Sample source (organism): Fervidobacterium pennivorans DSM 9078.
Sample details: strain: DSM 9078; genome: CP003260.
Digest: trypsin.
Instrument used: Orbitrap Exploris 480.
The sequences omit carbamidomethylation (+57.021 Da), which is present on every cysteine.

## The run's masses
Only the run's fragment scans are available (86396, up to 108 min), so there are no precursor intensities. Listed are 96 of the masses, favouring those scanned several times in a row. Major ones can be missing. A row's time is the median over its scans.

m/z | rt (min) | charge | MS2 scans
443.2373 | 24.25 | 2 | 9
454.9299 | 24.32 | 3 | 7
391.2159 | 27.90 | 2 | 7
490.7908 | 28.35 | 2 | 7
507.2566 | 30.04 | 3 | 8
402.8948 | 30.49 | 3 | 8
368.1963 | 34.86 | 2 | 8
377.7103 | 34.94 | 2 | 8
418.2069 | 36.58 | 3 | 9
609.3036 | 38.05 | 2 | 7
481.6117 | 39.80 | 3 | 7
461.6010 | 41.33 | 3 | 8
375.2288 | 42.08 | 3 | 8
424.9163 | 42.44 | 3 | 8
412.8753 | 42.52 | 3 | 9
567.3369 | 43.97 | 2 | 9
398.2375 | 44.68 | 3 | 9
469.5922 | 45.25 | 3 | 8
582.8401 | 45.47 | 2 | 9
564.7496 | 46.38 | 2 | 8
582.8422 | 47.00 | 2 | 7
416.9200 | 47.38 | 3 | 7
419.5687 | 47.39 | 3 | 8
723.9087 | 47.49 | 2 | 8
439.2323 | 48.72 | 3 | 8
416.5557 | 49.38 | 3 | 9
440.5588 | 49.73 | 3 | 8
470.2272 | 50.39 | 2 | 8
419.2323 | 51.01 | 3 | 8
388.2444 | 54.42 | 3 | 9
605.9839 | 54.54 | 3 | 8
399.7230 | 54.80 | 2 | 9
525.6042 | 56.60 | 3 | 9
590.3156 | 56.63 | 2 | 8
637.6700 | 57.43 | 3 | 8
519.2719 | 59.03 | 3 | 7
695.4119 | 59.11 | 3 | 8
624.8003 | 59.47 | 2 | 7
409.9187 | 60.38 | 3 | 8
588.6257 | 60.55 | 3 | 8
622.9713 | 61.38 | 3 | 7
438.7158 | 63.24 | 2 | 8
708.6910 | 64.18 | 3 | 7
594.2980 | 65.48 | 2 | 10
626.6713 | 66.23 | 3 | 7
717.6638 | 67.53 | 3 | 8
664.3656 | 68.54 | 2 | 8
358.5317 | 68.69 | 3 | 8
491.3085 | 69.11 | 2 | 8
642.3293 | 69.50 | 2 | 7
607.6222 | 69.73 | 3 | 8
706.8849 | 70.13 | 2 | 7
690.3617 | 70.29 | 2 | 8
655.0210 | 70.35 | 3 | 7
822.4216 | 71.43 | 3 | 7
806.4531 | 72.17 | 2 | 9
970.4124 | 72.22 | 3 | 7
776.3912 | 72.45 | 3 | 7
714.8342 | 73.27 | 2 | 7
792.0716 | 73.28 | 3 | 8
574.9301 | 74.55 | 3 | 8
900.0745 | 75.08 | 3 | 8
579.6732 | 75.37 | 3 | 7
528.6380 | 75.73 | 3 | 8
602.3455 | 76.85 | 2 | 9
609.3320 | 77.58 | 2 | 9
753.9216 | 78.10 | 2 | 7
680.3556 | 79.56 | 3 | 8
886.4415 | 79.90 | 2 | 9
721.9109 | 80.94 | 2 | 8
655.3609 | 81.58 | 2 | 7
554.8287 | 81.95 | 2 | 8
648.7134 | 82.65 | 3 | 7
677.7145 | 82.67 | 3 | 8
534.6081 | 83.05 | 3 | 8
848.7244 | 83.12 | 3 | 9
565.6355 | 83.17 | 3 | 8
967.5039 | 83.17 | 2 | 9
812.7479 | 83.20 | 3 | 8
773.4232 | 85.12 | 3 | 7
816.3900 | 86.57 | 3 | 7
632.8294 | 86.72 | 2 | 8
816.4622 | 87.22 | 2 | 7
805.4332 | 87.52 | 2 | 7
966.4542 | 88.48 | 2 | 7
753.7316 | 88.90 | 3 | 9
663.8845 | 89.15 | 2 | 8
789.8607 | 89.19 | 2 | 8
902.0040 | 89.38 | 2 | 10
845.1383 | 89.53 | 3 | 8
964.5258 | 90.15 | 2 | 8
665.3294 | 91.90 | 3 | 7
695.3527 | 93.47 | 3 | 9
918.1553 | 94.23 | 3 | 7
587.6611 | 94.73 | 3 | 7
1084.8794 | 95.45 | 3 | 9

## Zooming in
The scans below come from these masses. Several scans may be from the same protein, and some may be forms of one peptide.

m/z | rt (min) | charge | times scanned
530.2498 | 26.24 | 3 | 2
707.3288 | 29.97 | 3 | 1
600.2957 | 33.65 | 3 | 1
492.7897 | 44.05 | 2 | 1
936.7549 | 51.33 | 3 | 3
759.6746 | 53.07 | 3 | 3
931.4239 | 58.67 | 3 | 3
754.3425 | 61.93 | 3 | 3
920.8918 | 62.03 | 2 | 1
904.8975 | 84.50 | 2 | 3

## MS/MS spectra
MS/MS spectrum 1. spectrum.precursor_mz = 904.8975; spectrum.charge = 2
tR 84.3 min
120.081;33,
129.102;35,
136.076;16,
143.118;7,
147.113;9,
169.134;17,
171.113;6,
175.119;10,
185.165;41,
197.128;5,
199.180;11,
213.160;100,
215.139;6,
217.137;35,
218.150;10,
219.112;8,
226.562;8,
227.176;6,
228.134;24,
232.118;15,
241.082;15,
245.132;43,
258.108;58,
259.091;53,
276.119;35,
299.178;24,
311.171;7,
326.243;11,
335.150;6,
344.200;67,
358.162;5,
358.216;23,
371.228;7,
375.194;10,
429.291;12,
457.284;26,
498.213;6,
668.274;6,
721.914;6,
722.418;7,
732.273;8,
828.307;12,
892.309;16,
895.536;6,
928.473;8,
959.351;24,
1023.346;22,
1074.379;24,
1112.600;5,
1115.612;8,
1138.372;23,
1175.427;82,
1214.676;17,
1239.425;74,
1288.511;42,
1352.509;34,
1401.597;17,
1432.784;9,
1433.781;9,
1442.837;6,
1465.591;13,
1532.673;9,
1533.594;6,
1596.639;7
First choice: VLMLITDMCSM[Oxidation]YCR [confident]
Source protein: L-lysine 2,3-aminomutase (Ferpe_0541, H9UAY6)
Fragment matches: y_1 = 175.119, y_2 = 335.150, y_3 = 498.213, y_5 = 732.273, y_6 = 892.309, y_7 = 1023.346, y_8 = 1138.372, y_9 = 1239.425, y_10 = 1352.509, y_11 = 1465.591, y_12 = 1596.639, b_2 = 213.160, b_3 = 344.200, b_4 = 457.284, y_6-CH4SO = 828.307, y_7-CH4SO = 959.351, y_8-CH4SO = 1074.379, y_9-CH4SO = 1175.427, y_10-CH4SO = 1288.511, y_11-CH4SO = 1401.597, a_2 = 185.165, a_4 = 429.291, int(LML) = 358.216, immonium Y = 136.076

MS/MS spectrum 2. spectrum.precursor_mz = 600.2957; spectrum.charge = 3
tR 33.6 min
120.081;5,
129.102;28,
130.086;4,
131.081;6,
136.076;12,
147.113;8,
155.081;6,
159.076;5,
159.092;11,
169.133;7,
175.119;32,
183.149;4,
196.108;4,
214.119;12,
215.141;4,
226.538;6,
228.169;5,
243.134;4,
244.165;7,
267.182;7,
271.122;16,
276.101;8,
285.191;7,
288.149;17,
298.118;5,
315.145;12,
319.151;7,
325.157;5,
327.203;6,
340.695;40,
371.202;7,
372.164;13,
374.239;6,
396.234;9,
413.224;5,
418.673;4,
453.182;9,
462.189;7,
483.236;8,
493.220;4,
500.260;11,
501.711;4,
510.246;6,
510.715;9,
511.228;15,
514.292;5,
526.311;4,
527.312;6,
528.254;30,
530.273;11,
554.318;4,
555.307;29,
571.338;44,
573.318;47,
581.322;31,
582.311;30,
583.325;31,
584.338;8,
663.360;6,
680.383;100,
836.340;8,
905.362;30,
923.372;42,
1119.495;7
First choice: PLHEDEDSPVPGLTHR [confident]
Source protein: L-lysine 2,3-aminomutase (Ferpe_0541, H9UAY6)
Fragment matches: y_1 = 175.119, y_3 = 413.224, y_4 = 526.311, y_5 = 583.325, y_6 = 680.383, y_6++ = 340.695, b_7 = 836.340, b_7++ = 418.673, b_8 = 923.372, b_8++ = 462.189, b_9++ = 510.715, b_10 = 1119.495, y_6-NH3 = 663.360, b_8-H2O = 905.362, b_8-H2O++ = 453.182, b_9-H2O++ = 501.711, a_2 = 183.149

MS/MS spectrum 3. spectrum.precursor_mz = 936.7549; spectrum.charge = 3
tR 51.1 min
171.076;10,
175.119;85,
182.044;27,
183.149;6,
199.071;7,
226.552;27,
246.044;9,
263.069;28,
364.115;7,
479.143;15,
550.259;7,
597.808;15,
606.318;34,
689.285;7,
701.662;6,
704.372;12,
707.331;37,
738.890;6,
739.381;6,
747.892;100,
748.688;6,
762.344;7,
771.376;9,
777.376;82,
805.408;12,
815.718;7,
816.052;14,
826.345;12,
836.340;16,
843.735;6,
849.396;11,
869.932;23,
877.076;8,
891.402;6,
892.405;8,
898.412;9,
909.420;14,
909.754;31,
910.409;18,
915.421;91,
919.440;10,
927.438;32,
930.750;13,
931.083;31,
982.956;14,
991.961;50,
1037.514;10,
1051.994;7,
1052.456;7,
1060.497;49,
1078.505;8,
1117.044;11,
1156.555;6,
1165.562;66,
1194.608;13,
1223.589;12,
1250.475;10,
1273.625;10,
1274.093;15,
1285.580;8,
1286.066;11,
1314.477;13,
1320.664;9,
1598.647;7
First choice: DM[Oxidation]TDPLHEDEDSPVPGLTHRYPDR [confident]
Source protein: L-lysine 2,3-aminomutase (Ferpe_0541, H9UAY6)
Fragment matches: y_1 = 175.119, y_4 = 550.259, y_10++ = 606.318, y_12++ = 704.372, y_13++ = 747.892, y_14++ = 805.408, y_15++ = 869.932, y_16++ = 927.438, y_17++ = 991.961, y_18++ = 1060.497, y_19++ = 1117.044, y_20++ = 1165.562, y_21+++ = 815.718, y_22+++ = 849.396, y_23+++ = 898.412, b_2 = 263.069, b_3 = 364.115, b_4 = 479.143, b_6 = 689.285, b_7 = 826.345, b_11 = 1314.477, y_10-NH3 = 1194.608, y_10-NH3++ = 597.808, y_13-H2O++ = 738.890, y_13-NH3++ = 739.381, y_17-H2O++ = 982.956, y_18-NH3++ = 1051.994, y_20-H2O++ = 1156.555, b_2-CH4SO = 199.071, b_7-CH4SO = 762.344, b_11-CH4SO = 1250.475, precursor-CH4SO+++ = 915.421, precursor-H2O+++ = 930.750, precursor-NH3+++ = 931.083, y_21+++ iso1 = 816.052

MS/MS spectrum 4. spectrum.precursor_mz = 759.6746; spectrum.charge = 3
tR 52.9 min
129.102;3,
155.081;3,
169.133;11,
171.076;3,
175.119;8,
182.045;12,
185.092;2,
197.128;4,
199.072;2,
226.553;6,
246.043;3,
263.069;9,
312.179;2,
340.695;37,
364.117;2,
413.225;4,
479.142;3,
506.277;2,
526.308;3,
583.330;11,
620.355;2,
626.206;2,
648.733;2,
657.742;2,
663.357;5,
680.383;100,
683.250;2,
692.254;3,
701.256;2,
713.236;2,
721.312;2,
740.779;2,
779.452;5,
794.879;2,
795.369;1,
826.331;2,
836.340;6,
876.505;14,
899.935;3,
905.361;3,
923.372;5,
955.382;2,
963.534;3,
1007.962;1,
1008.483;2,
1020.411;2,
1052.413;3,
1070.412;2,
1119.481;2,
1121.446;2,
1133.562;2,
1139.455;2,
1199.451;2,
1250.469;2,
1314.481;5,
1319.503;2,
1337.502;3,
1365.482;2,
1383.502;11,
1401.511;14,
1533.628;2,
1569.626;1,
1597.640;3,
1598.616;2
Against scan 3, the neutral mass is about 531.24 Da lighter. The peaks in common include that scan's b_2, b_3, b_4, b_7, b_11 and y_1. Moved by the same mass, divided by the ion's charge: scan 3's y_10++ to 340.695 (y_6++ here), y_20++ to 899.935 (y_16++ here).
First choice: DM[Oxidation]TDPLHEDEDSPVPGLTHR [confident]
Source protein: L-lysine 2,3-aminomutase (Ferpe_0541, H9UAY6)
Fragment matches: y_1 = 175.119, y_2 = 312.179, y_3 = 413.225, y_4 = 526.308, y_5 = 583.330, y_6 = 680.383, y_6++ = 340.695, y_7 = 779.452, y_8 = 876.505, y_9 = 963.534, y_16++ = 899.935, b_2 = 263.069, b_3 = 364.117, b_4 = 479.142, b_7 = 826.331, b_8 = 955.382, b_9 = 1070.412, b_10 = 1199.451, b_11 = 1314.481, b_11++ = 657.742, b_12 = 1401.511, b_12++ = 701.256, b_14 = 1597.640, y_6-NH3 = 663.357, b_2-CH4SO = 199.072, b_11-H2O++ = 648.733, b_12-H2O = 1383.502, b_12-H2O++ = 692.254, b_13-H2O++ = 740.779, b_14-CH4SO = 1533.628, a_14 = 1569.626, int(PG) = 155.081, int(PV-CO) = 169.133, int(SP) = 185.092, int(PV) = 197.128, int(PLHEDE) = 721.312

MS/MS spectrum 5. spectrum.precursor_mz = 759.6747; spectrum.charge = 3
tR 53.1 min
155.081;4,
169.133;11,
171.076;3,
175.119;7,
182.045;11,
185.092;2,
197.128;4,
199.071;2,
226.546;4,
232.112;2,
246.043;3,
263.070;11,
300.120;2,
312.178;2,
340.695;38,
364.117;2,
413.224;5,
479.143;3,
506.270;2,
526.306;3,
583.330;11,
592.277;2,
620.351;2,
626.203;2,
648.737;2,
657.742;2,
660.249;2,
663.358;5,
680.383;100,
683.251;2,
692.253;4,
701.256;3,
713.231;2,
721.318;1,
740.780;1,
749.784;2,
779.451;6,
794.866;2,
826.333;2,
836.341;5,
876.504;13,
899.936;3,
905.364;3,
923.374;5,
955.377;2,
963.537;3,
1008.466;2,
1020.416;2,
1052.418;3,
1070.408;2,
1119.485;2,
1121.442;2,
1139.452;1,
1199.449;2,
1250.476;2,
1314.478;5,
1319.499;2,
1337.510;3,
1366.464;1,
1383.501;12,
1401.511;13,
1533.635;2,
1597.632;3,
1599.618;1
Same precursor as scan 4 and at about the same time. Recurring here: that scan's y_4, y_5, y_6, y_6++, y_7, y_8, y_9 and y_16++.
First choice: DM[Oxidation]TDPLHEDEDSPVPGLTHR [confident]
Source protein: L-lysine 2,3-aminomutase (Ferpe_0541, H9UAY6)
Fragment matches: y_1 = 175.119, y_2 = 312.178, y_3 = 413.224, y_4 = 526.306, y_5 = 583.330, y_6 = 680.383, y_6++ = 340.695, y_7 = 779.451, y_8 = 876.504, y_9 = 963.537, y_14++ = 794.866, y_16++ = 899.936, b_2 = 263.070, b_3 = 364.117, b_4 = 479.143, b_7 = 826.333, b_8 = 955.377, b_9 = 1070.408, b_10 = 1199.449, b_11 = 1314.478, b_11++ = 657.742, b_12 = 1401.511, b_12++ = 701.256, b_13++ = 749.784, b_14 = 1597.632, y_6-NH3 = 663.358, b_2-CH4SO = 199.071, b_3-CH4SO = 300.120, b_11-CH4SO = 1250.476, b_11-H2O++ = 648.737, b_12-CH4SO = 1337.510, b_12-H2O = 1383.501, b_12-H2O++ = 692.253, b_13-H2O++ = 740.780, b_14-CH4SO = 1533.635, int(PG) = 155.081, int(PV-CO) = 169.133, int(SP) = 185.092, int(PV) = 197.128, int(PGLTH) = 506.270, int(PLHEDE) = 721.318

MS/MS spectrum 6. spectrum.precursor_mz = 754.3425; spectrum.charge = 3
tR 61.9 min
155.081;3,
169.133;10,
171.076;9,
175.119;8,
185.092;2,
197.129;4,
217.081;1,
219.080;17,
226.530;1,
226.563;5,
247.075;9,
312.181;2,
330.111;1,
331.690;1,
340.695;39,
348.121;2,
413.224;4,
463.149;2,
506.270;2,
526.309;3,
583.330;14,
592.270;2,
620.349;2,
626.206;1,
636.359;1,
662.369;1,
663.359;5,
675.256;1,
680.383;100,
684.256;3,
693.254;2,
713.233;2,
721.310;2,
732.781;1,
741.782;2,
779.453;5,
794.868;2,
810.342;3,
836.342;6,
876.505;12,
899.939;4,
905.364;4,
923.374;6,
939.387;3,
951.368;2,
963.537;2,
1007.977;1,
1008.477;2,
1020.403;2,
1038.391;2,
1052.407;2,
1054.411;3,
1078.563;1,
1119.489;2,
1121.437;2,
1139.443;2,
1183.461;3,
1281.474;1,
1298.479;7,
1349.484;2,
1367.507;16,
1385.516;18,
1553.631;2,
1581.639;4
Against scan 4, this peptide measures about 16.00 Da lighter. Shared peaks include scan 4's y_4, y_5, y_6, y_6++, y_7, y_8, y_9 and y_16++. Moved by the same mass: that scan's b_2 to 247.075, b_3 to 348.121, b_4 to 463.149, b_7 to 810.342, b_8 to 939.387.
First choice: DMTDPLHEDEDSPVPGLTHR [confident]
Source protein: L-lysine 2,3-aminomutase (Ferpe_0541, H9UAY6)
Fragment matches: y_1 = 175.119, y_2 = 312.181, y_3 = 413.224, y_4 = 526.309, y_5 = 583.330, y_6 = 680.383, y_6++ = 340.695, y_7 = 779.453, y_8 = 876.505, y_9 = 963.537, y_10 = 1078.563, y_14++ = 794.868, y_16++ = 899.939, y_18++ = 1007.977, b_2 = 247.075, b_3 = 348.121, b_4 = 463.149, b_7 = 810.342, b_8 = 939.387, b_9 = 1054.411, b_10 = 1183.461, b_11 = 1298.479, b_12 = 1385.516, b_12++ = 693.254, b_13++ = 741.782, b_14 = 1581.639, y_6-H2O = 662.369, y_6-NH3 = 663.359, y_6-H2O++ = 331.690, b_3-H2O = 330.111, b_12-H2O = 1367.507, b_12-H2O++ = 684.256, b_13-H2O++ = 732.781, a_2 = 219.080, a_14 = 1553.631, int(PG) = 155.081, int(PV-CO) = 169.133, int(SP) = 185.092, int(PV) = 197.129, int(TD) = 217.081, int(PGLTH) = 506.270, int(PLHED) = 592.270, int(PLHEDE) = 721.310, y_18++ iso1 = 1008.477

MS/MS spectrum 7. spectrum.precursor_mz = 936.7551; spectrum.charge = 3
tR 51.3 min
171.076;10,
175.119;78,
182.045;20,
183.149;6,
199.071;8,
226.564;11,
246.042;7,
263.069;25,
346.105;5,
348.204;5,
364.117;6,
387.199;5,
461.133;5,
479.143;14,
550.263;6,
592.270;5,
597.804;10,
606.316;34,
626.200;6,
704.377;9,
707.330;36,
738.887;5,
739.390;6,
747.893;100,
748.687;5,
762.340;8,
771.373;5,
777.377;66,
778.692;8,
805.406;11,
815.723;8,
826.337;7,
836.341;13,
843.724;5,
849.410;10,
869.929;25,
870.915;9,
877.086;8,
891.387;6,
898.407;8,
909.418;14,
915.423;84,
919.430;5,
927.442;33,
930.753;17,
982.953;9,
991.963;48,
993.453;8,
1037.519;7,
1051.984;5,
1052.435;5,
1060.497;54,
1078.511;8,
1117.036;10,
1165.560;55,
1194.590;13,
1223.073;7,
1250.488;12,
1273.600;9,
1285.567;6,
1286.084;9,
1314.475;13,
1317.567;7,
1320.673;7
Same precursor as scan 3 and at about the same time. Shared peaks include scan 3's y_15++, y_16++, y_17++, y_18++, y_19++, y_20++, y_21+++ and y_23+++.
First choice: DM[Oxidation]TDPLHEDEDSPVPGLTHRYPDR [confident]
Source protein: L-lysine 2,3-aminomutase (Ferpe_0541, H9UAY6)
Fragment matches: y_1 = 175.119, y_3 = 387.199, y_4 = 550.263, y_10++ = 606.316, y_12++ = 704.377, y_13++ = 747.893, y_14++ = 805.406, y_15++ = 869.929, y_16++ = 927.442, y_17++ = 991.963, y_18++ = 1060.497, y_19++ = 1117.036, y_20++ = 1165.560, y_21++ = 1223.073, y_21+++ = 815.723, y_22++ = 1273.600, y_23+++ = 898.407, b_2 = 263.069, b_3 = 364.117, b_4 = 479.143, b_7 = 826.337, b_11 = 1314.475, b_23++ = 1317.567, y_10-NH3 = 1194.590, y_10-NH3++ = 597.804, y_13-H2O++ = 738.887, y_17-H2O++ = 982.953, y_18-NH3++ = 1051.984, b_2-CH4SO = 199.071, b_3-H2O = 346.105, b_4-H2O = 461.133, b_7-CH4SO = 762.340, b_8-CH4SO = 891.387, precursor-CH4SO+++ = 915.423, precursor-H2O+++ = 930.753, int(PLH) = 348.204, int(PLHED) = 592.270, y_13-H2O++ iso1 = 739.390

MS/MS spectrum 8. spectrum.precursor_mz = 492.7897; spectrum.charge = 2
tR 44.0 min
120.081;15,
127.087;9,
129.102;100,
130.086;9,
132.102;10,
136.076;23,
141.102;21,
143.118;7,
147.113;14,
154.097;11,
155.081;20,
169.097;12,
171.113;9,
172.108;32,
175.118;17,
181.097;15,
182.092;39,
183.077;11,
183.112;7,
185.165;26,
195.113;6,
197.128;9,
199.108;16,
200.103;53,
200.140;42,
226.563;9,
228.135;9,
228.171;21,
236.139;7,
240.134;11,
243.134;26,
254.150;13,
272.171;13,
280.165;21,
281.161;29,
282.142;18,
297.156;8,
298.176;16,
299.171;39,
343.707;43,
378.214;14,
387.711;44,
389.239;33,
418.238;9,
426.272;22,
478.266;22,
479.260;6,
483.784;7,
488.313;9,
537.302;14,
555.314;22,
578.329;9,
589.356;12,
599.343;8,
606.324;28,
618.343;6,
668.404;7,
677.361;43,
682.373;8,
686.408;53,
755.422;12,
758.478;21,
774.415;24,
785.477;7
First choice: QAVPTVKEL [confident]
Source protein: L-lysine 2,3-aminomutase (Ferpe_0541, H9UAY6)
Fragment matches: y_1 = 132.102, y_3 = 389.239, y_4 = 488.313, y_5 = 589.356, y_6 = 686.408, y_6++ = 343.707, y_7 = 785.477, b_2 = 200.103, b_3 = 299.171, y_2-H2O = 243.134, y_6-H2O = 668.404, b_2-H2O = 182.092, b_2-NH3 = 183.077, b_3-H2O = 281.161, b_3-NH3 = 282.142, b_4-H2O = 378.214, b_5-H2O = 479.260, b_6-H2O = 578.329, b_8-H2O++ = 418.238, a_2 = 172.108, precursor-H2O++ = 483.784, int(VPT-H2O) = 280.165, int(VPT) = 298.176, int(PTVK) = 426.272, int(PTVKE) = 555.314

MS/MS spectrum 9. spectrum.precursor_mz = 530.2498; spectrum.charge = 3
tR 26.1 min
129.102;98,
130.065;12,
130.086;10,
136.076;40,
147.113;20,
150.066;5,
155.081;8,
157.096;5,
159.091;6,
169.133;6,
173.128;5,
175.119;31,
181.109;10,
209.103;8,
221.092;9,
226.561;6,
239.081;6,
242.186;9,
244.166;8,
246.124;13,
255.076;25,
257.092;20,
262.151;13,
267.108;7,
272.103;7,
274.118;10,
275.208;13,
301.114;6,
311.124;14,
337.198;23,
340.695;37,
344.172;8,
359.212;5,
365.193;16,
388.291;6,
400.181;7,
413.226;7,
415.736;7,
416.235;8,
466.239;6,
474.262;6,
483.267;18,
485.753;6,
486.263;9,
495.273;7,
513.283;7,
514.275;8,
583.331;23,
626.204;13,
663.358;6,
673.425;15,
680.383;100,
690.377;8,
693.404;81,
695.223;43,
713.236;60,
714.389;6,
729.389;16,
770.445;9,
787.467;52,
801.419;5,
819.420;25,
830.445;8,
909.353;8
Relative to scan 2, the neutral mass is about 210.14 Da lighter. Shared peaks include that scan's y_1, y_3, y_5, y_6 and y_6++. Shifted by that mass: scan 2's b_7 to 626.204 (b_5 here), b_8 to 713.236 (b_6 here), b_10 to 909.353 (b_8 here).
First choice: HEDEDSPVPGLTHR [confident]
Source protein: L-lysine 2,3-aminomutase (Ferpe_0541, H9UAY6)
Fragment matches: y_1 = 175.119, y_3 = 413.226, y_5 = 583.331, y_6 = 680.383, y_6++ = 340.695, b_2 = 267.108, b_5 = 626.204, b_6 = 713.236, b_8 = 909.353, y_6-NH3 = 663.358, b_6-H2O = 695.223

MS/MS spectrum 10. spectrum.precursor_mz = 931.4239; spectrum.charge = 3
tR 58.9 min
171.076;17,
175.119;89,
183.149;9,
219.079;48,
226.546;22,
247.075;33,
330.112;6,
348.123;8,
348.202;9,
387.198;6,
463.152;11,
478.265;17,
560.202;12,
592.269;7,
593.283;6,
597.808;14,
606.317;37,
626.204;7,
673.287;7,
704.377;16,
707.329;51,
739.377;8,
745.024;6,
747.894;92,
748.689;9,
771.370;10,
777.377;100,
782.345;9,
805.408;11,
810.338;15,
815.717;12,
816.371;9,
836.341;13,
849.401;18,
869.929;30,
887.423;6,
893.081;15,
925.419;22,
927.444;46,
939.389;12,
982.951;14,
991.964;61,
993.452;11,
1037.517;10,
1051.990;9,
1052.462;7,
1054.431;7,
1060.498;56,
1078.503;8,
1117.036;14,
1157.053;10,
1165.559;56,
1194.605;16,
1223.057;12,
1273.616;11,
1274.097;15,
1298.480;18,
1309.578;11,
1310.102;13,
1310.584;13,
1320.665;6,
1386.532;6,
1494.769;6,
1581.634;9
Relative to scan 3, this peptide measures about 15.99 Da lighter. The peaks in common include scan 3's y_15++, y_16++, y_17++, y_18++, y_19++, y_20++, y_21+++ and y_22+++. Moved by the same mass: that scan's b_2 to 247.075, b_3 to 348.123, b_4 to 463.152, b_6 to 673.287, b_7 to 810.338.
First choice: DMTDPLHEDEDSPVPGLTHRYPDR [confident]
Source protein: L-lysine 2,3-aminomutase (Ferpe_0541, H9UAY6)
Fragment matches: y_1 = 175.119, y_3 = 387.198, y_10++ = 606.317, y_12++ = 704.377, y_13 = 1494.769, y_13++ = 747.894, y_14++ = 805.408, y_15++ = 869.929, y_16++ = 927.444, y_17++ = 991.964, y_18++ = 1060.498, y_19++ = 1117.036, y_20++ = 1165.559, y_21+++ = 815.717, y_22+++ = 849.401, y_23+++ = 893.081, b_2 = 247.075, b_3 = 348.123, b_4 = 463.152, b_5 = 560.202, b_6 = 673.287, b_7 = 810.338, b_8 = 939.389, b_11 = 1298.480, b_14 = 1581.634, b_23++ = 1309.578, y_10-NH3 = 1194.605, y_10-NH3++ = 597.808, y_13-NH3++ = 739.377, y_17-H2O++ = 982.951, y_18-NH3++ = 1051.990, y_20-NH3++ = 1157.053, b_3-H2O = 330.112, a_2 = 219.079, a_7 = 782.345, precursor-H2O+++ = 925.419, int(PLH) = 348.202, int(PLHED) = 592.269

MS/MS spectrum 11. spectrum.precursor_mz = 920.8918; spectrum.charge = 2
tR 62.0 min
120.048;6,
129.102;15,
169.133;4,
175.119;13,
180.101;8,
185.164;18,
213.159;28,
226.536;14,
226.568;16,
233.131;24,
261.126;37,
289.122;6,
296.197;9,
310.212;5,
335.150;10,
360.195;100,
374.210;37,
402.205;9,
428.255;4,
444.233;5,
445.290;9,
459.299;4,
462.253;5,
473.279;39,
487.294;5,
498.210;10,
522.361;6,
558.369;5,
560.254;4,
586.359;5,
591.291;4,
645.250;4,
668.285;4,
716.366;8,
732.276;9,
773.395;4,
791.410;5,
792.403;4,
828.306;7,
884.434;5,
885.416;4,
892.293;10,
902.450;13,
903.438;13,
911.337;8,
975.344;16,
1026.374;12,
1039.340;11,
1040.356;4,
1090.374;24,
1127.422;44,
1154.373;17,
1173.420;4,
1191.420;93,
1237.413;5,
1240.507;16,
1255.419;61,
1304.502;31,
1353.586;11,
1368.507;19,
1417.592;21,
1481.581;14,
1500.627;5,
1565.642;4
Against scan 1, the neutral mass is about 31.99 Da heavier. Shared peaks include scan 1's b_2, y_1, y_2 and y_3.
First choice: VLM[Oxidation]LITDM[Dioxidation]CSMYCR [leaning]; alternatively VLM[Oxidation]LITDMCSM[Dioxidation]YCR [doubtful]
Too few site-determining ions to place the modification firmly.
Source protein: L-lysine 2,3-aminomutase (Ferpe_0541, H9UAY6)
Fragment matches (top candidate): y_1 = 175.119, y_2 = 335.150, y_3 = 498.210, y_7 = 1039.340, y_8 = 1154.373, y_9 = 1255.419, y_10 = 1368.507, y_11 = 1481.581, b_2 = 213.159, b_3 = 360.195, b_4 = 473.279, b_5 = 586.359, y_9-H2O = 1237.413, b_3-CH4SO = 296.197, b_5-CH4SO = 522.361, a_2 = 185.164, a_5 = 558.369, int(LM[Oxidation]L) = 374.210, int(LM[Oxidation]LI) = 487.294

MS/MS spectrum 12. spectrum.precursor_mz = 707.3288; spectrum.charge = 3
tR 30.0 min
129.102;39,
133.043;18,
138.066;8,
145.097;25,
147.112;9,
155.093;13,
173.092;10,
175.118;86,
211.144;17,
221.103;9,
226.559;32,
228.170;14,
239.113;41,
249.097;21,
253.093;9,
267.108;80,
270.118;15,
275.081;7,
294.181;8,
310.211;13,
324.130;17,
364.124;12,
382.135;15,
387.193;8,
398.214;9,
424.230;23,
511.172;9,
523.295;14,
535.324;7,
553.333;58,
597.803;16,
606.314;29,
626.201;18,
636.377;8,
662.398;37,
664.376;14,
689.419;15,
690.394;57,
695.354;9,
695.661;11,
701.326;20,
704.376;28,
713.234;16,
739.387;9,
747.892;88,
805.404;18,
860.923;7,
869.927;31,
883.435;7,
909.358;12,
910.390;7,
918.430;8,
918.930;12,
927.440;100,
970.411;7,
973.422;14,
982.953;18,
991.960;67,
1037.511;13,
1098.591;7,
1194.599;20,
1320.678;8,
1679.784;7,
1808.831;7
Compared with scan 9, the neutral mass is about 531.24 Da heavier. Recurring here: that scan's b_2, b_5, b_6, b_8 and y_1. Moved by the same mass, divided by the ion's charge: scan 9's y_6++ to 606.314 (y_10++ here).
First choice: HEDEDSPVPGLTHRYPDR [confident]
Source protein: L-lysine 2,3-aminomutase (Ferpe_0541, H9UAY6)
Fragment matches: y_1 = 175.118, y_3 = 387.193, y_10++ = 606.314, y_12++ = 704.376, y_13++ = 747.892, y_14++ = 805.404, y_15++ = 869.927, y_16++ = 927.440, y_17++ = 991.960, b_2 = 267.108, b_3 = 382.135, b_4 = 511.172, b_5 = 626.201, b_6 = 713.234, b_8 = 909.358, y_10-NH3 = 1194.599, y_10-NH3++ = 597.803, y_13-NH3++ = 739.387, y_15-H2O++ = 860.923, y_16-H2O++ = 918.430, y_16-NH3++ = 918.930, y_17-H2O++ = 982.953, b_2-H2O = 249.097, b_3-H2O = 364.124, a_2 = 239.113, precursor-H2O+++ = 701.326, int(PVP) = 294.181

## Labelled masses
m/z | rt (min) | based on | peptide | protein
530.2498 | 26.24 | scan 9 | HEDEDSPVPGLTHR | L-lysine 2,3-aminomutase (H9UAY6)
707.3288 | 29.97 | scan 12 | HEDEDSPVPGLTHRYPDR | L-lysine 2,3-aminomutase (H9UAY6)
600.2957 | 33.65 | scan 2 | PLHEDEDSPVPGLTHR | L-lysine 2,3-aminomutase (H9UAY6)
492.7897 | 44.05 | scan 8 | QAVPTVKEL | L-lysine 2,3-aminomutase (H9UAY6)
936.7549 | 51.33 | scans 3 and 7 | DM[Oxidation]TDPLHEDEDSPVPGLTHRYPDR | L-lysine 2,3-aminomutase (H9UAY6)
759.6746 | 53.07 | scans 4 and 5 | DM[Oxidation]TDPLHEDEDSPVPGLTHR | L-lysine 2,3-aminomutase (H9UAY6)
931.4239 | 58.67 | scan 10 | DMTDPLHEDEDSPVPGLTHRYPDR | L-lysine 2,3-aminomutase (H9UAY6)
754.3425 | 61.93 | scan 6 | DMTDPLHEDEDSPVPGLTHR | L-lysine 2,3-aminomutase (H9UAY6)
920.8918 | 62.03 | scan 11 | VLM[Oxidation]LITDM[Dioxidation]CSMYCR (site uncertain) | L-lysine 2,3-aminomutase (H9UAY6)
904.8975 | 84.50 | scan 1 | VLMLITDMCSM[Oxidation]YCR | L-lysine 2,3-aminomutase (H9UAY6)

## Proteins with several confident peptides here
- Scans 1, 2, 3, 4, 5, 6, 7, 8, 9, 10, 11 and 12: 7 peptides of L-lysine 2,3-aminomutase (Ferpe_0541, H9UAY6). These scans cover residues 81-89 and 95-132 of its 427 residues.